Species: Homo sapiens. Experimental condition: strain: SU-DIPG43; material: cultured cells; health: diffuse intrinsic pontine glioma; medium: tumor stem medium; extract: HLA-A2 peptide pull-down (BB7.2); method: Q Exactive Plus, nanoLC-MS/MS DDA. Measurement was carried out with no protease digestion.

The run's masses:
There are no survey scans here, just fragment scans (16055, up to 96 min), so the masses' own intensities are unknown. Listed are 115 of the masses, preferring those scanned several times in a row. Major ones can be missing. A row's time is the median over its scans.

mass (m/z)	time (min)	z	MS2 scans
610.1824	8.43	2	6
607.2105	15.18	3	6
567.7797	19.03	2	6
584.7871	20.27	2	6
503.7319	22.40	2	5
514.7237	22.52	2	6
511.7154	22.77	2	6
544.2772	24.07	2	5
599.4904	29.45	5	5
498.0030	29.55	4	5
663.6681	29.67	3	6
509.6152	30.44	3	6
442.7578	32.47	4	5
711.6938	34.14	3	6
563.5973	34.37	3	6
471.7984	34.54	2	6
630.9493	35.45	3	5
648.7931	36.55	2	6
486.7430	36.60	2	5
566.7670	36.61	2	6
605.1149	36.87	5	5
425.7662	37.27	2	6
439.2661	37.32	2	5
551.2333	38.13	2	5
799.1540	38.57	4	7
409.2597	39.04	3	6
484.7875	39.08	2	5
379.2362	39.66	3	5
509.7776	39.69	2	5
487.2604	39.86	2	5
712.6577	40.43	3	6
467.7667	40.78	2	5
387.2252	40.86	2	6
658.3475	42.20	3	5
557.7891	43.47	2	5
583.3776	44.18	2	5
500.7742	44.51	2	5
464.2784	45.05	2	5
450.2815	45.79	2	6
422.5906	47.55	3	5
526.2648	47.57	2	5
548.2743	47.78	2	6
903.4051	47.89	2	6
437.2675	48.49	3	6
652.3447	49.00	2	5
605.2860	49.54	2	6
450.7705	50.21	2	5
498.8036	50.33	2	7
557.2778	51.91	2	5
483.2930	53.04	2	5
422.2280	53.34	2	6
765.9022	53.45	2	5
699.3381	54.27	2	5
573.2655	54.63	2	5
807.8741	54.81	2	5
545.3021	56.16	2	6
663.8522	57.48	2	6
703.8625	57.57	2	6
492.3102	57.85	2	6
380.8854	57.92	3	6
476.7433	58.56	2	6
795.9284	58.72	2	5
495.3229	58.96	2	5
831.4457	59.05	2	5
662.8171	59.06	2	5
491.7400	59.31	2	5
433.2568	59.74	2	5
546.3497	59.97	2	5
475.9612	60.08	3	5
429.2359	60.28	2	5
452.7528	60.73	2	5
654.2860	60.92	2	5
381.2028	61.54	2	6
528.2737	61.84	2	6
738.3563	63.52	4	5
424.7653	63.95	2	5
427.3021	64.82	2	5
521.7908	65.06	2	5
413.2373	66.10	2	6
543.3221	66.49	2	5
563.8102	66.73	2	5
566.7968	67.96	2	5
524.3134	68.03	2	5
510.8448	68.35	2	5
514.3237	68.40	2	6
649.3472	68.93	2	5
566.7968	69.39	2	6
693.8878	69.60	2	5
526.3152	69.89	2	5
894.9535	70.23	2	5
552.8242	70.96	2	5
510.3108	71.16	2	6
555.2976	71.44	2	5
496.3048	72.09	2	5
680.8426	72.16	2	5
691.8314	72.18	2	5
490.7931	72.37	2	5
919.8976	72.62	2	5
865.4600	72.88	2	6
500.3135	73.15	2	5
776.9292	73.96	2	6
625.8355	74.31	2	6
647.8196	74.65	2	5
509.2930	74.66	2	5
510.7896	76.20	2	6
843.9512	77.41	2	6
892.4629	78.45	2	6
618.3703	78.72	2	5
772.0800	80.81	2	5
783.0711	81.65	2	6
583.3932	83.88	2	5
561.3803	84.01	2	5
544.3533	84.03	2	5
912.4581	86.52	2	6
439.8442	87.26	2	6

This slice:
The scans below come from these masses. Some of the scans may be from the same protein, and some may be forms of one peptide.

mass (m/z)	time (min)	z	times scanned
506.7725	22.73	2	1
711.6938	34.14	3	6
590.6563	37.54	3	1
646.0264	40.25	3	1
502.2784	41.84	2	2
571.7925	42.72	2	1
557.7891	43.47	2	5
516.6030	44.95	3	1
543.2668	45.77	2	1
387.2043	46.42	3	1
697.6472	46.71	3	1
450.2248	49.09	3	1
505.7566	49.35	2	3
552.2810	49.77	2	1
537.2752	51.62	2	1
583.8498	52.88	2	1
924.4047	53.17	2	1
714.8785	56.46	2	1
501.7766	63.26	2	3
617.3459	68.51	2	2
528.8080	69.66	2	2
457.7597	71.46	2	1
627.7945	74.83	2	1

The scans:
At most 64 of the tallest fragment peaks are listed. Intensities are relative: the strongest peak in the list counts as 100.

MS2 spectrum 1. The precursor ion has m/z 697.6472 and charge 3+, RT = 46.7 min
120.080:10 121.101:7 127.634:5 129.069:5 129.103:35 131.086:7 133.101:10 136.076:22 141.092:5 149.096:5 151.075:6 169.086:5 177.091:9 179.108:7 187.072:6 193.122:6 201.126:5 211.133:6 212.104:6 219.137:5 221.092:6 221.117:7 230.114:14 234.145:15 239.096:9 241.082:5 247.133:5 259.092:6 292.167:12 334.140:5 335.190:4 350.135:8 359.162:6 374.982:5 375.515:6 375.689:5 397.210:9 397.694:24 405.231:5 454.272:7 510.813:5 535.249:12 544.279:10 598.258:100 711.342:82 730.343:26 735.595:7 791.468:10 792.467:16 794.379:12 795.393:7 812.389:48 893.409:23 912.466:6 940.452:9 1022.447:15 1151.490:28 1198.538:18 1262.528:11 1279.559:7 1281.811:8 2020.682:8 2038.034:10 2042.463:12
Fragment annotation: 234.145 = y2 +KS | 397.210 = y3 +Y | 544.279 = y4 +F | 730.343 = y6 +GE | 893.409 = y7 +Y | 1022.447 = y8 +E | 1151.490 = y9 +E | 1279.559 = y10 +Q | 598.258 = b5 | 711.342 = b6 +I | 812.389 = b7 +T | 940.452 = b8 +Q | 535.249 = b9 2+ +E | 1198.538 = b10 +E | 1262.528 = y10-NH3 | 794.379 = b7-H2O | 397.694 = b7-H2O 2+ | 187.072 = internal GE | 212.104 = internal NP | 221.092 = internal YG | 230.114 = internal TQ | 241.082 = internal EE-H2O | 259.092 = internal EE | 292.167 = internal YK | 334.140 = internal GEF | 350.135 = internal EYG | 120.080 = imm(F) | 136.076 = imm(Y)
Shortlist: {"RNPDDITQEEYGEFYKS": "almost certain"}

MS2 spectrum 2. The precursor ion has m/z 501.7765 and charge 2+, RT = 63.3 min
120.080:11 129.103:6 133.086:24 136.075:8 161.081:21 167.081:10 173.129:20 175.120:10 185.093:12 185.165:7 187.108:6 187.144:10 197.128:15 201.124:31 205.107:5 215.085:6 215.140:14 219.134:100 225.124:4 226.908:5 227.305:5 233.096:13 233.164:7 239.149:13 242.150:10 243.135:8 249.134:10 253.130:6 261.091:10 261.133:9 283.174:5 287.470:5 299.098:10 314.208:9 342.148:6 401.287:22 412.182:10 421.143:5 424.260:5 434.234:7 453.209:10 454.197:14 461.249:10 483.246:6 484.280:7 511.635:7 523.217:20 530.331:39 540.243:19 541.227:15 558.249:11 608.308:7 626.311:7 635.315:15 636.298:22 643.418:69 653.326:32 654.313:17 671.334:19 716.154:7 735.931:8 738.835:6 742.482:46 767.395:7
Fragment annotation: no assignments
Shortlist: no reliable match

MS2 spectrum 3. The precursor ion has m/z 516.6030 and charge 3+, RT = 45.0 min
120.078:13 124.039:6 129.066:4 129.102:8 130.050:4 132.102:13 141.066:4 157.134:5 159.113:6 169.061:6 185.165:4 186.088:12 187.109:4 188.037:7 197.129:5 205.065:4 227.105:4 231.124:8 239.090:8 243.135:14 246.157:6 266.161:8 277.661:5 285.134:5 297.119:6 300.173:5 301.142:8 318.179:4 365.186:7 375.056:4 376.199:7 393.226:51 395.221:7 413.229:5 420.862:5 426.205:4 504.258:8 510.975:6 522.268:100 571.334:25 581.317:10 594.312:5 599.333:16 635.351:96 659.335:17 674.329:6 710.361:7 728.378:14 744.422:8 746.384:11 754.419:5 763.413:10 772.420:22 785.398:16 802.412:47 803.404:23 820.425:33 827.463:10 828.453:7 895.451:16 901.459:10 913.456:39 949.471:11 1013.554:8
Fragment annotation: 246.157 = y2 +RA | 393.226 = y3 +F | 522.268 = y4 +E | 635.351 = y5 +L | 318.179 = y5 2+ | 763.413 = y6 +Q | 820.425 = y7 +G | 949.471 = y8 +E | 710.361 = y12 2+ | 266.161 = b2 +KH | 413.229 = b3 +F | 599.333 = b5 +SV | 300.173 = b5 2+ | 728.378 = b6 +E | 785.398 = b7 +G | 913.456 = b8 +Q | 376.199 = y3-NH3 | 504.258 = y4-H2O | 746.384 = y6-NH3 | 802.412 = y7-H2O | 803.404 = y7-NH3 | 395.221 = b3-H2O | 581.317 = b5-H2O | 895.451 = b8-H2O | 571.334 = a5 | 159.113 = internal SV-CO | 186.088 = internal GQ | 187.109 = internal SV | 243.135 = internal LE | 285.134 = internal HF | 120.078 = imm(F)
Shortlist: {"KHFSVEGQLEFRA": "almost certain"}

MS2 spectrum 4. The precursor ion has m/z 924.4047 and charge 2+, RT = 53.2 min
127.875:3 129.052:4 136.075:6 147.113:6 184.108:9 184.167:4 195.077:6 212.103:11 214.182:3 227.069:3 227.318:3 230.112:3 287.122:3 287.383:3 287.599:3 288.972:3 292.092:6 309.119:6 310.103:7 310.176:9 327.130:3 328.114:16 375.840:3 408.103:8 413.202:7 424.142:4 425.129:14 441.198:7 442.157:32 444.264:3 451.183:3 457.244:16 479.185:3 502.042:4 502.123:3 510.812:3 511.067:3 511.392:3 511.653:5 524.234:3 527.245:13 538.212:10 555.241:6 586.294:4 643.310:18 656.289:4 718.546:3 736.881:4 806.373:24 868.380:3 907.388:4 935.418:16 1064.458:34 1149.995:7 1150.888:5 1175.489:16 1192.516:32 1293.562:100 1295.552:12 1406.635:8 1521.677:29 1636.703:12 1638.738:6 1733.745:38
Fragment annotation: 147.113 = y1 +K | 310.176 = y2 +Y | 457.244 = y3 +F | 643.310 = y5 +GE | 806.373 = y6 +Y | 935.418 = y7 +E | 1064.458 = y8 +E | 1192.516 = y9 +Q | 1293.562 = y10 +T | 1521.677 = y12 +DI | 1636.703 = y13 +D | 1733.745 = y14 +P | 212.103 = b2 +NP | 327.130 = b3 +D | 442.157 = b4 +D | 555.241 = b5 +I | 656.289 = b6 +T | 1175.489 = y9-NH3 | 195.077 = b2-NH3 | 309.119 = b3-H2O | 310.103 = b3-NH3 | 424.142 = b4-H2O | 425.129 = b4-NH3 | 538.212 = b5-NH3 | 184.108 = a2 | 527.245 = a5 | 230.112 = internal TQ | 328.114 = internal PDD | 441.198 = internal PDDI | 136.075 = imm(Y)
Shortlist: {"NPDDITQEEYGEFYK": "almost certain"}

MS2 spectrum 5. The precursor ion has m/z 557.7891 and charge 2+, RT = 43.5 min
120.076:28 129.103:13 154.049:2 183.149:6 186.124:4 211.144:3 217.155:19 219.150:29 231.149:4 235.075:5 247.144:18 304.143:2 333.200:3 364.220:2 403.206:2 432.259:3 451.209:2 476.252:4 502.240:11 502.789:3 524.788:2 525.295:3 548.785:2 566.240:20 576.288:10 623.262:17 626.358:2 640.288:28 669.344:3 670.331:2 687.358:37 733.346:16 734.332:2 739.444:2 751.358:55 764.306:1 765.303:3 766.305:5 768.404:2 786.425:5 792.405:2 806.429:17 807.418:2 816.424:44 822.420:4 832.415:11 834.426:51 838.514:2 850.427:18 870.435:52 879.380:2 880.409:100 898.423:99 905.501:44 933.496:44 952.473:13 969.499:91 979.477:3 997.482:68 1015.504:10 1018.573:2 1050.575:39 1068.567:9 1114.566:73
Fragment annotation: 217.155 = y2 +VV | 364.220 = y3 +F | 304.143 = b2 +RM[Oxidation] | 451.209 = b3 +F | 566.240 = b4 +D | 623.262 = b5 +G | 751.358 = b6 +K | 898.423 = b7 +F | 997.482 = b8 +V | 502.240 = b4-CH4SO | 687.358 = b6-CH4SO | 733.346 = b6-H2O | 734.332 = b6-NH3 | 834.426 = b7-CH4SO | 880.409 = b7-H2O | 933.496 = b8-CH4SO | 979.477 = b8-H2O | 969.499 = a8 | 548.785 = p-H2O 2+ | 1114.566 = p | 432.259 = internal GKFV
Shortlist: {"RM[Oxidation]FDGKFVV": "almost certain"}

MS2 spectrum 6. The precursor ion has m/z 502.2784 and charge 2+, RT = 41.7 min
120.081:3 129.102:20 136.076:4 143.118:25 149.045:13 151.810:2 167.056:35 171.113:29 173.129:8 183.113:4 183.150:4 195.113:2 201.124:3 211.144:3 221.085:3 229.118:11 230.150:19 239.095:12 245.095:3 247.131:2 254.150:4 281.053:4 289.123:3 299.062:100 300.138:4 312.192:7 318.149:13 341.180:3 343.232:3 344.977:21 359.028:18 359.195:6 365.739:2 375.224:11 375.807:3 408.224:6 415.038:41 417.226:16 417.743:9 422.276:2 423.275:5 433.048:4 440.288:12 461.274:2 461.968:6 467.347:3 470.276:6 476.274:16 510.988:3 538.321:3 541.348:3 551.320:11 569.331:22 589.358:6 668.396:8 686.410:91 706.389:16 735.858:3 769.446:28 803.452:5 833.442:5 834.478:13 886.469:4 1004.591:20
Fragment annotation: 247.131 = y2 +EV | 375.224 = y3 +K | 476.274 = y4 +T | 589.358 = y5 +L | 686.410 = y6 +P | 833.442 = y7 +M[Oxidation] | 417.226 = y7 2+ | 171.113 = b2 +GL | 318.149 = b3 +M[Oxidation] | 886.469 = b8 | 229.118 = y2-H2O | 668.396 = y6-H2O | 769.446 = y7-CH4SO | 408.224 = y7-H2O 2+ | 254.150 = b3-CH4SO | 300.138 = b3-H2O | 143.118 = a2 | 312.192 = internal PLT | 341.180 = internal TKE-H2O | 343.232 = internal LTK | 359.195 = internal TKE | 440.288 = internal PLTK | 569.331 = internal PLTKE
Shortlist: {"GLM[Oxidation]PLTKEV": "almost certain"}

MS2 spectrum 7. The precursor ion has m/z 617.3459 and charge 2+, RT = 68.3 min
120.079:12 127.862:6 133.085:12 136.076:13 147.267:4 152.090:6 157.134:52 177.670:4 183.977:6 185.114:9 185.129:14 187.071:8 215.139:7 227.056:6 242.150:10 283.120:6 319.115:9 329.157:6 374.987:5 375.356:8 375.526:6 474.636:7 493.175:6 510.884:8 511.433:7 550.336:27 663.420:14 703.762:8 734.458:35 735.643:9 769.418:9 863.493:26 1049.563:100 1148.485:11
Fragment annotation: 550.336 = y4 | 663.420 = y5 +L | 734.458 = y6 +A | 863.493 = y7 +E | 1049.563 = y9 +GE | 185.129 = b2 +AL | 242.150 = b3 +G | 157.134 = a2 | 187.071 = internal GE | 136.076 = imm(Y)
Shortlist: {"ALGEEALLRYV": "almost certain"}

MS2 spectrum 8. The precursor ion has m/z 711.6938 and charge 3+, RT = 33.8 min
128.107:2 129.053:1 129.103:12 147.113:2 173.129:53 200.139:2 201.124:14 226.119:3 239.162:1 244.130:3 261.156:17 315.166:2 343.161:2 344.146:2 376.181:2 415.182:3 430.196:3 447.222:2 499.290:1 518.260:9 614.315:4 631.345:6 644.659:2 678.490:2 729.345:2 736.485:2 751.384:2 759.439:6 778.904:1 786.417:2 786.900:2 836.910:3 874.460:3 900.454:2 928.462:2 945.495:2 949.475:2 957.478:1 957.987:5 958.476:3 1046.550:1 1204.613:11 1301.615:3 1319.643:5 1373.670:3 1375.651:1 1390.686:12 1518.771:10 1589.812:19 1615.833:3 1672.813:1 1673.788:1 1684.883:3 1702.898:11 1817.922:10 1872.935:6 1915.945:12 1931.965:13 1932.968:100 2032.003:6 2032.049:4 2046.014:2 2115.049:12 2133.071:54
Fragment annotation: 147.113 = y1 +K | 261.156 = y2 +N | 1932.968 = y17 | 2046.014 = y18 +L | 201.124 = b2 +SL | 315.166 = b3 +N | 430.196 = b4 +D | 751.384 = b14 2+ | 1872.935 = b17 +ENQ | 129.103 = y1-H2O | 244.130 = y2-NH3 | 343.161 = y6-H2O 2+ | 786.900 = y14-H2O 2+ | 1915.945 = y17-NH3 | 957.987 = y17-H2O 2+ | 958.476 = y17-NH3 2+ | 928.462 = b17-NH3 2+ | 173.129 = a2 | 2133.071 = p
Shortlist: {"SLNDLVKNEKMGTAENQNK": "highly likely"}

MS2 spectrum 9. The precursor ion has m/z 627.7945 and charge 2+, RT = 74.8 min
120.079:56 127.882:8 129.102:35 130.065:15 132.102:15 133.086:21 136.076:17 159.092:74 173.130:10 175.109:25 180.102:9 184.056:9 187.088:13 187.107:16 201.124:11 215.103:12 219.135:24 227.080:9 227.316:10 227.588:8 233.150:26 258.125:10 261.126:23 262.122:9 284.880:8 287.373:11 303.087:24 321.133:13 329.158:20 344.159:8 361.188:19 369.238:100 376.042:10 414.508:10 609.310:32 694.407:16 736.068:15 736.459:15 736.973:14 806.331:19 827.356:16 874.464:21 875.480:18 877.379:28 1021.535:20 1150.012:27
Fragment annotation: no assignments
Shortlist: none found

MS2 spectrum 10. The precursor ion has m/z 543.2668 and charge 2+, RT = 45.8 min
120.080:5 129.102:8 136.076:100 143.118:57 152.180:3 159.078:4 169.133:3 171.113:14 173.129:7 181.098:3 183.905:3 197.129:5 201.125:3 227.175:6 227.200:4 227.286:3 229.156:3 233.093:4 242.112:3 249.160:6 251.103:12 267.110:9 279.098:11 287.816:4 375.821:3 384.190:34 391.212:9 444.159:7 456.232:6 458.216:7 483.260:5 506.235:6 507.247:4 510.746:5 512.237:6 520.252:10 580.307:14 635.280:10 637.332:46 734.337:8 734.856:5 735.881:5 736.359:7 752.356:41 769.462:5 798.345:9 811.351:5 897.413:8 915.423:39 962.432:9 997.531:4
Fragment annotation: 384.190 = y3 +HEV | 483.260 = y4 +V | 580.307 = y5 +P | 637.332 = y6 +G | 752.356 = y7 +D | 915.423 = y8 +Y | 458.216 = y8 2+ | 171.113 = b2 +GL | 897.413 = y8-H2O | 143.118 = a2 | 169.133 = internal PV-CO | 197.129 = internal PV | 251.103 = internal YD-CO | 267.110 = internal HE | 279.098 = internal YD | 391.212 = internal GPVH | 136.076 = imm(Y)
Shortlist: {"GLYDGPVHEV": "almost certain"}

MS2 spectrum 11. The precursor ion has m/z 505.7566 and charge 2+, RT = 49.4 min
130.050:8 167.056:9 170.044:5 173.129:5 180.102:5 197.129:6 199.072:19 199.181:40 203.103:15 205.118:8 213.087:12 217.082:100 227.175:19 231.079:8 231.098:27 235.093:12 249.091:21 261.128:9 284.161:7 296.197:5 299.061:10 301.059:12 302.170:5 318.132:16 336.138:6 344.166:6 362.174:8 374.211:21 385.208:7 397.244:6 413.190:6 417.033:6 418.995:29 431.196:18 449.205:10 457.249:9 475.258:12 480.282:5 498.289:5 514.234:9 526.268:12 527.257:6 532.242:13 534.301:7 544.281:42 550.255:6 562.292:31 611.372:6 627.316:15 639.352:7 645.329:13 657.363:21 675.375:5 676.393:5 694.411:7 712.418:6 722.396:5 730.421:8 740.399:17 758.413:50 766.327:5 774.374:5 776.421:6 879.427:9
Fragment annotation: 235.093 = y2 +ES | 336.138 = y3 +T | 227.175 = b2 +LL | 374.211 = b3 +M[Oxidation] | 475.258 = b4 +T | 562.292 = b5 +S | 675.375 = b6 +L | 776.421 = b7 +T | 217.082 = y2-H2O | 318.132 = y3-H2O | 766.327 = y7-H2O | 457.249 = b4-H2O | 498.289 = b5-CH4SO | 544.281 = b5-H2O | 611.372 = b6-CH4SO | 657.363 = b6-H2O | 758.413 = b7-H2O | 199.181 = a2 | 203.103 = internal TE-CO | 213.087 = internal TE-H2O | 231.079 = internal M[Oxidation]T-H2O | 231.098 = internal TE | 249.091 = internal M[Oxidation]T | 261.128 = internal LM[Oxidation] | 284.161 = internal TSL-H2O | 302.170 = internal TSL | 344.166 = internal LM[Oxidation]T-H2O | 362.174 = internal LM[Oxidation]T | 449.205 = internal LM[Oxidation]TS
Shortlist: {"LLM[Oxidation]TSLTES": "almost certain"}

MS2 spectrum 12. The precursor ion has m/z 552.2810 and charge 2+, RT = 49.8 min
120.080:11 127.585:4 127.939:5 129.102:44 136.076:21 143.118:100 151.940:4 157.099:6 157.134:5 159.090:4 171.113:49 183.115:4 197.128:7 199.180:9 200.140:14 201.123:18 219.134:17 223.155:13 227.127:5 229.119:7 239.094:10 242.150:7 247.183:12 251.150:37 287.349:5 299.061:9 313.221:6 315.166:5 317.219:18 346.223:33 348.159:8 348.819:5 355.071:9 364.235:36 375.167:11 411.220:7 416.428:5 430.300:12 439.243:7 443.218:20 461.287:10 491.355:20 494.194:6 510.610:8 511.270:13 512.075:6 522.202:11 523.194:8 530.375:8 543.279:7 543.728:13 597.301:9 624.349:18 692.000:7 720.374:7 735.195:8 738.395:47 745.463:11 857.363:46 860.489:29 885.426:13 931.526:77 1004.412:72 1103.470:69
Fragment annotation: 219.134 = y2 +TV | 251.150 = b2 +HL | 364.235 = b3 +L | 461.287 = b4 +P | 624.349 = b5 +Y | 738.395 = b6 +N | 885.426 = b7 +M[Oxidation] | 443.218 = b7 2+ | 201.123 = y2-H2O | 348.159 = y3-H2O | 346.223 = b3-H2O | 223.155 = a2 | 543.279 = p-H2O 2+ | 375.167 = internal PYN | 522.202 = internal PYNM[Oxidation] | 136.076 = imm(Y)
Shortlist: {"HLLPYNM[Oxidation]TV": "almost certain"}

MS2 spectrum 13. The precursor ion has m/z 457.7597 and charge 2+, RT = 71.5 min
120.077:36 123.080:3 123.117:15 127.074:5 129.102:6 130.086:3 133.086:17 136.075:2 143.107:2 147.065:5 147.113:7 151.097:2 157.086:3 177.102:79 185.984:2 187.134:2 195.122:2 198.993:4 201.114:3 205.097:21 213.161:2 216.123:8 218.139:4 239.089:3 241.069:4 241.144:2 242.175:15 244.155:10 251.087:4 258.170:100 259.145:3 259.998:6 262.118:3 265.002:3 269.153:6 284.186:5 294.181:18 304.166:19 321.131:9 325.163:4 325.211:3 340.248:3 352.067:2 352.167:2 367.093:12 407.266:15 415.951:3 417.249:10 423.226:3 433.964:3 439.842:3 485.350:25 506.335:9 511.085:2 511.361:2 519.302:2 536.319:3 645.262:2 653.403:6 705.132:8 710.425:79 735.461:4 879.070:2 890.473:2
Fragment annotation: 147.113 = y1 +K | 294.181 = y2 +F | 407.266 = y3 +L | 506.335 = y4 +V | 653.403 = y5 +F | 710.425 = y6 +G | 205.097 = b2 +GF | 262.118 = b3 +G | 129.102 = y1-H2O | 130.086 = y1-NH3 | 177.102 = a2 | 304.166 = internal GFV | 352.167 = internal FGF | 417.249 = internal GFVL
Shortlist: {"GFGFVLFK": "almost certain"}

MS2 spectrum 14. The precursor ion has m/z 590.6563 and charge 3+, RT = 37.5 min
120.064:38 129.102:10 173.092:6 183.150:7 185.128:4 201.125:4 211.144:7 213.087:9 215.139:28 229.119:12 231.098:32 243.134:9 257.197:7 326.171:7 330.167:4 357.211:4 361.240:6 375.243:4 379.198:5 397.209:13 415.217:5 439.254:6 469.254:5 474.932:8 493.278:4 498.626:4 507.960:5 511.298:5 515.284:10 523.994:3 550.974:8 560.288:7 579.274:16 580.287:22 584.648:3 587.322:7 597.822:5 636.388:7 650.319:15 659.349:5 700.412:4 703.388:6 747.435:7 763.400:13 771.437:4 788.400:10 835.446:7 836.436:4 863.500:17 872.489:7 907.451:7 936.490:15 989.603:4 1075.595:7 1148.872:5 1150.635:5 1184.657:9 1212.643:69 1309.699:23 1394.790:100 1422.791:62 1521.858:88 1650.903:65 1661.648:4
Fragment annotation: 120.064 = y1 +T | 907.451 = y8 | 257.197 = b2 +KK | 129.102 = b2 2+ | 636.388 = b5 +HLE | 375.243 = b6 2+ +I | 863.500 = b7 +N | 1075.595 = b9 +PD | 1212.643 = b10 +H | 1309.699 = b11 +P | 1422.791 = b12 +I | 1521.858 = b13 +V | 1650.903 = b14 +E | 231.098 = y2-H2O | 330.167 = y3-H2O | 597.822 = b10-H2O 2+ | 703.388 = b12-NH3 2+ | 1184.657 = a10 | 1394.790 = a12 | 584.648 = p-H2O 3+ | 183.150 = internal PI-CO | 201.125 = internal VE-CO | 211.144 = internal PI | 213.087 = internal PD | 215.139 = internal LE-CO | 229.119 = internal VE | 243.134 = internal LE | 439.254 = internal PIVE | 493.278 = internal HLEI | 659.349 = internal PDHPIV
Shortlist: {"KKHLEINPDHPIVET": "almost certain"}

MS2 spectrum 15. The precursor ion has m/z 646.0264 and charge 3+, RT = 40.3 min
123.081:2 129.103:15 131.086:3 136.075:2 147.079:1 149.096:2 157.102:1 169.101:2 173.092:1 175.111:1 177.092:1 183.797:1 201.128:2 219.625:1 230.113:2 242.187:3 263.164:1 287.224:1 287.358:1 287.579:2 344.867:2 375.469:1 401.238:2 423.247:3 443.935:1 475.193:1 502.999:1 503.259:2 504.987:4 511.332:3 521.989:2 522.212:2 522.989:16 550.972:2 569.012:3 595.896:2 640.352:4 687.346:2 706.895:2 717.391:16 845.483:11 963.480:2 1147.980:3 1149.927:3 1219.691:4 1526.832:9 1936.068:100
Fragment annotation: no assignments
Shortlist: no confident match

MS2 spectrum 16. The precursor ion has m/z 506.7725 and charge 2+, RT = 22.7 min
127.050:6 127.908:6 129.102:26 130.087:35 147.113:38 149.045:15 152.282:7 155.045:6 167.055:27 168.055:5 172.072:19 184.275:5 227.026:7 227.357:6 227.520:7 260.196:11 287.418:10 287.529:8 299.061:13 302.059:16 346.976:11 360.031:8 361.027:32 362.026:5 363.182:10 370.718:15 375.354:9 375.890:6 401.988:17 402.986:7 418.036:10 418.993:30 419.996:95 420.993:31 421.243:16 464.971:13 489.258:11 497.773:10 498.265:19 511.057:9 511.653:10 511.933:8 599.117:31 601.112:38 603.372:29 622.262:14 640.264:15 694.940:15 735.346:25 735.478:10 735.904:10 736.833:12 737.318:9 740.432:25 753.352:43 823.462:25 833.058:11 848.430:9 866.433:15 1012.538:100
Fragment annotation: 147.113 = y1 +K | 260.196 = y2 +L | 603.372 = y5 +TEI | 740.432 = y6 +H | 370.718 = y6 2+ | 421.243 = y7 2+ +T | 172.072 = b2 +GN | 640.264 = b6 | 753.352 = b7 +I | 866.433 = b8 +L | 129.102 = y1-H2O | 130.087 = y1-NH3 | 823.462 = y7-H2O | 155.045 = b2-NH3 | 622.262 = b6-H2O | 735.346 = b7-H2O | 848.430 = b8-H2O | 497.773 = p-H2O 2+ | 498.265 = p-NH3 2+ | 1012.538 = p
Shortlist: {"GNTHTEILK": "highly likely"}

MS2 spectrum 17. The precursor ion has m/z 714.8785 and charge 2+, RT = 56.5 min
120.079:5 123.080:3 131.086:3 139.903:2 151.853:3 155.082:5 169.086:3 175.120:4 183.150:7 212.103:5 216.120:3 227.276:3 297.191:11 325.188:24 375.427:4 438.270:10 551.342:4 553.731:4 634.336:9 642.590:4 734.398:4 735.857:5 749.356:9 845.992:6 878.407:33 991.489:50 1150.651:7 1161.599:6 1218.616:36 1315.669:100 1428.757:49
Fragment annotation: 634.336 = y6 | 749.356 = y7 +D | 878.407 = y8 +E | 991.489 = y9 +I | 1161.599 = y11 +GI | 1218.616 = y12 +G | 1315.669 = y13 +P | 325.188 = b4 | 438.270 = b5 +I | 183.150 = a2 | 297.191 = a4 | 1428.757 = p | 155.082 = internal PG | 212.103 = internal PGG
Shortlist: {"IPGGIIEDSCVLRG": "almost certain"}

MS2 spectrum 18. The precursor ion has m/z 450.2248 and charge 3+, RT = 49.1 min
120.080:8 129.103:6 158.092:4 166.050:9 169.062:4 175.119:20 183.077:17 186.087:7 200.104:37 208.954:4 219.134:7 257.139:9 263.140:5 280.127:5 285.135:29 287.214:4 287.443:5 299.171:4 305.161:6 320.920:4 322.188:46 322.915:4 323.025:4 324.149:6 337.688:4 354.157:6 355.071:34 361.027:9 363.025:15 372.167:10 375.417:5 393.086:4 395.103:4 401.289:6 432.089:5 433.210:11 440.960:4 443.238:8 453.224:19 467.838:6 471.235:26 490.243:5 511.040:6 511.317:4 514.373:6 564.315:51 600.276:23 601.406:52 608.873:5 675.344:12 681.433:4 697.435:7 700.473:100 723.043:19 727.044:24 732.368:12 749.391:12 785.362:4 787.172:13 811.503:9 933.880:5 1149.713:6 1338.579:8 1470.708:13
Fragment annotation: 175.119 = y1 +R | 322.188 = y2 +F | 564.315 = y4 +LE | 749.391 = y6 +GQ | 285.135 = b2 +HF | 372.167 = b3 +S | 471.235 = b4 +V | 600.276 = b5 +E | 785.362 = b7 +GQ | 158.092 = y1-NH3 | 305.161 = y2-NH3 | 675.344 = y5-NH3 | 337.688 = y5-H2O 2+ | 732.368 = y6-NH3 | 354.157 = b3-H2O | 453.224 = b4-H2O | 257.139 = a2 | 443.238 = a4 | 299.171 = internal GQL | 120.080 = imm(F)
Shortlist: {"HFSVEGQLEFR": "almost certain"}

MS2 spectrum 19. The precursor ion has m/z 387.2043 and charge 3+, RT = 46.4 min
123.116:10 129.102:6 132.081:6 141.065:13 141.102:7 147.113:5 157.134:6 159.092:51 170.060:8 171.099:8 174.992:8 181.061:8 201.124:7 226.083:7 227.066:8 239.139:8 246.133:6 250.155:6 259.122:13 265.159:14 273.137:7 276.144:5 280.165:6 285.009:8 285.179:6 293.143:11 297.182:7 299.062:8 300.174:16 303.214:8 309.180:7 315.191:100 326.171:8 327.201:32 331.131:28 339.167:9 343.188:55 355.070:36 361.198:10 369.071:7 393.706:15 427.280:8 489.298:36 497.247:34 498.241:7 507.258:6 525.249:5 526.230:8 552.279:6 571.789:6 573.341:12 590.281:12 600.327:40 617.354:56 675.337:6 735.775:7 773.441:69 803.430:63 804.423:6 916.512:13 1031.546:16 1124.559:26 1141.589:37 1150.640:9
Fragment annotation: 147.113 = y1 +K | 303.214 = y2 +R | 489.298 = y3 +W | 617.354 = y4 +Q | 309.180 = y4 2+ | 803.430 = y5 +W | 916.512 = y6 +L | 1031.546 = y7 +D | 507.258 = b7 2+ | 129.102 = y1-H2O | 600.327 = y4-NH3 | 393.706 = y5-NH3 2+ | 226.083 = b2-H2O | 227.066 = b2-NH3 | 339.167 = b3-H2O | 525.249 = b4-H2O | 526.230 = b4-NH3 | 498.241 = b7-H2O 2+ | 159.092 = imm(W)
Shortlist: {"QDLWQWRK": "almost certain"}

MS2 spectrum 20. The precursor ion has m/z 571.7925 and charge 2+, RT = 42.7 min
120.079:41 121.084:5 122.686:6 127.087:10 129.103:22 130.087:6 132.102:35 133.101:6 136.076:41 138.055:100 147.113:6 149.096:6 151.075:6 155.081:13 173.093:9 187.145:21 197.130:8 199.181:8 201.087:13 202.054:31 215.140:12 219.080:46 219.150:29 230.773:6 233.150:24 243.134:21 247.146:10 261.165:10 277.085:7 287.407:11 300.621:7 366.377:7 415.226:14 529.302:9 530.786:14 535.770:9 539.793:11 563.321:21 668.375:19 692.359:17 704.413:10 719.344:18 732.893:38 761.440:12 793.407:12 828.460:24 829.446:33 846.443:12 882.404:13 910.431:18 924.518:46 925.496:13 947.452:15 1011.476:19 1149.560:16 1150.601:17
Fragment annotation: 132.102 = y1 +I | 233.150 = y2 +T | 704.413 = y6 | 761.440 = y7 +G | 924.518 = y8 +Y | 219.080 = b2 +AM[Oxidation] | 910.431 = b8 | 1011.476 = b9 +T | 215.140 = y2-H2O | 155.081 = b2-CH4SO | 539.793 = p-CH4SO 2+ | 136.076 = imm(Y)
Shortlist: {"AM[Oxidation]YGTKLETI": "highly likely"}

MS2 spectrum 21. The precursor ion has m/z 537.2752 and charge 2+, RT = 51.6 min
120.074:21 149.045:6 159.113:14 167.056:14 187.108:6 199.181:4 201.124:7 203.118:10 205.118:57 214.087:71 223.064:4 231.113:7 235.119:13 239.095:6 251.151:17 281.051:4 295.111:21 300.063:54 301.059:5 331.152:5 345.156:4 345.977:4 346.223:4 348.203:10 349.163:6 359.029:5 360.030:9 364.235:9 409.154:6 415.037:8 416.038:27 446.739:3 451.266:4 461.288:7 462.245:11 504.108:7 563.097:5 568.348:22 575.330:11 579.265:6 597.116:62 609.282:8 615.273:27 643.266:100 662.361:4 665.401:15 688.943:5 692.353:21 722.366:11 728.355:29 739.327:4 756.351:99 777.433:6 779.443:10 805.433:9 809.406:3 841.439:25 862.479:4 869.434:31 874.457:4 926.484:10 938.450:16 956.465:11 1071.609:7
Fragment annotation: 205.118 = y2 +SV | 568.348 = y5 +HLI | 665.401 = y6 +P | 779.443 = y7 +N | 926.484 = y8 +M[Oxidation] | 295.111 = b2 +FM[Oxidation] | 409.154 = b3 +N | 643.266 = b5 +PH | 756.351 = b6 +L | 869.434 = b7 +I | 956.465 = b8 +S | 187.108 = y2-H2O | 862.479 = y8-CH4SO | 231.113 = b2-CH4SO | 345.156 = b3-CH4SO | 579.265 = b5-CH4SO | 692.353 = b6-CH4SO | 739.327 = b6-NH3 | 805.433 = b7-CH4SO | 938.450 = b8-H2O | 615.273 = a5 | 728.355 = a6 | 841.439 = a7 | 348.203 = internal PHL | 349.163 = internal NPH | 364.235 = internal HLI | 451.266 = internal HLIS | 461.288 = internal PHLI | 462.245 = internal NPHL
Shortlist: {"FM[Oxidation]NPHLISV": "almost certain"}

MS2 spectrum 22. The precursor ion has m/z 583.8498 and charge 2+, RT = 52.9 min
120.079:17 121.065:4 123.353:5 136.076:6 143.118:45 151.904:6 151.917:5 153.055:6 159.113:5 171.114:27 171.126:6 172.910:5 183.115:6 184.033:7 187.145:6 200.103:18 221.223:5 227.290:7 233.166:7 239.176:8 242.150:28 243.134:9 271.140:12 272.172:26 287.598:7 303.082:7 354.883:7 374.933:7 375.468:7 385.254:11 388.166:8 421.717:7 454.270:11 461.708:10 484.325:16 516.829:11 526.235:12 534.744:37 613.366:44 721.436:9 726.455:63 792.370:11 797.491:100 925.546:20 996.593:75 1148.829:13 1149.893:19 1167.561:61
Fragment annotation: 272.172 = y2 +PR | 385.254 = y3 +I | 484.325 = y4 +V | 613.366 = y5 +E | 726.455 = y6 +L | 797.491 = y7 +A | 925.546 = y8 +Q | 996.593 = y9 +A | 171.114 = b2 +AV | 242.150 = b3 +A | 454.270 = y8-H2O 2+ | 143.118 = a2 | 200.103 = internal AQ | 243.134 = internal LE | 271.140 = internal AQA
Shortlist: {"AVAQALEVIPR": "almost certain"}

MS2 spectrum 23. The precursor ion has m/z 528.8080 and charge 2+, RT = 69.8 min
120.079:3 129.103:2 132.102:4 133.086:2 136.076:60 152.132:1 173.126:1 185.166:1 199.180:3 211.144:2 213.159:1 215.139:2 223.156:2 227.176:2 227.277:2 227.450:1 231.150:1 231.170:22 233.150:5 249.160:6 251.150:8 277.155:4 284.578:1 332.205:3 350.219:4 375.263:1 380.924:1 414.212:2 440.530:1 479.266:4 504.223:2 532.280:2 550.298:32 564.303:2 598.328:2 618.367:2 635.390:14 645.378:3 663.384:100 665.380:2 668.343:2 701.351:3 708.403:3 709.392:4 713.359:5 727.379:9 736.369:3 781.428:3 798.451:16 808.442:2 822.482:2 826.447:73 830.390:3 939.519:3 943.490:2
Fragment annotation: 231.170 = y2 +LV | 251.150 = b2 +HL | 350.219 = b3 +V | 479.266 = b4 +E | 550.298 = b5 +A | 663.384 = b6 +L | 826.447 = b7 +Y | 213.159 = y2-H2O | 332.205 = b3-H2O | 645.378 = b6-H2O | 808.442 = b7-H2O | 223.156 = a2 | 635.390 = a6 | 798.451 = a7 | 249.160 = internal LY-CO | 277.155 = internal LY | 136.076 = imm(Y)
Shortlist: {"HLVEALYLV": "almost certain"}

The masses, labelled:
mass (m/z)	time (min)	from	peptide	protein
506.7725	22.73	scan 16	GNTHTEILK	SERPINA1 of Bos taurus, a contaminant
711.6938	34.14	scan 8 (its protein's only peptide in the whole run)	SLNDLVKNEKMGTAENQNK	CWF19L2 (rests on one peptide)
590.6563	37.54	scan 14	KKHLEINPDHPIVET	HSP90AB1
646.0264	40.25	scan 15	not assigned	-
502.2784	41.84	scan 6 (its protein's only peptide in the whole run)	GLM[Oxidation]PLTKEV	GABBR2 (rests on one peptide)
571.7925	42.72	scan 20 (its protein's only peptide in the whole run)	AM[Oxidation]YGTKLETI	CASK (rests on one peptide)
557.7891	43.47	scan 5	RM[Oxidation]FDGKFVV	UHMK1
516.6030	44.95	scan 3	KHFSVEGQLEFRA	HSP90AB1 (or a close relative)
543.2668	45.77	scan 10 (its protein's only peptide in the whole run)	GLYDGPVHEV	DPYSL4 (rests on one peptide)
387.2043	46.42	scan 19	QDLWQWRK	NPM1
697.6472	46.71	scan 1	RNPDDITQEEYGEFYKS	HSP90AB1
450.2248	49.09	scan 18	HFSVEGQLEFR	HSP90AB1 (or a close relative)
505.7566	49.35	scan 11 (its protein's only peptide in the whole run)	LLM[Oxidation]TSLTES	LRRN1 (rests on one peptide)
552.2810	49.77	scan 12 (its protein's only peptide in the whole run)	HLLPYNM[Oxidation]TV	TRIP12 (rests on one peptide)
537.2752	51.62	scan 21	FM[Oxidation]NPHLISV	IFT172
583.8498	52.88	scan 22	AVAQALEVIPR	CCT3
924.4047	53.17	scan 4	NPDDITQEEYGEFYK	HSP90AB1
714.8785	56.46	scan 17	IPGGIIEDSCVLRG	CCT3
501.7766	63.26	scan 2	not assigned	-
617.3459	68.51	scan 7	ALGEEALLRYV	SEC14L1
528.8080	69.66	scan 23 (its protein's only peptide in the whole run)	HLVEALYLV	INS-IGF2 (or a close relative) (rests on one peptide)
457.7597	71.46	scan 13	GFGFVLFK	HNRNPDL (or a close relative)
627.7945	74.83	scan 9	not assigned	-

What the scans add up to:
- Scans 1, 3, 4, 14 and 18: 5 peptides of Heat shock protein HSP 90-beta (HSP90AB1, P08238). These scans cover residues 291-307, 319-331 and 623-637 of its 724 residues. 2 of the peptides could also come from a close relative.
- Scans 17 and 22: 2 peptides of T-complex protein 1 subunit gamma (CCT3, P49368). These scans cover residues 204-217 and 439-449 of its 545 residues.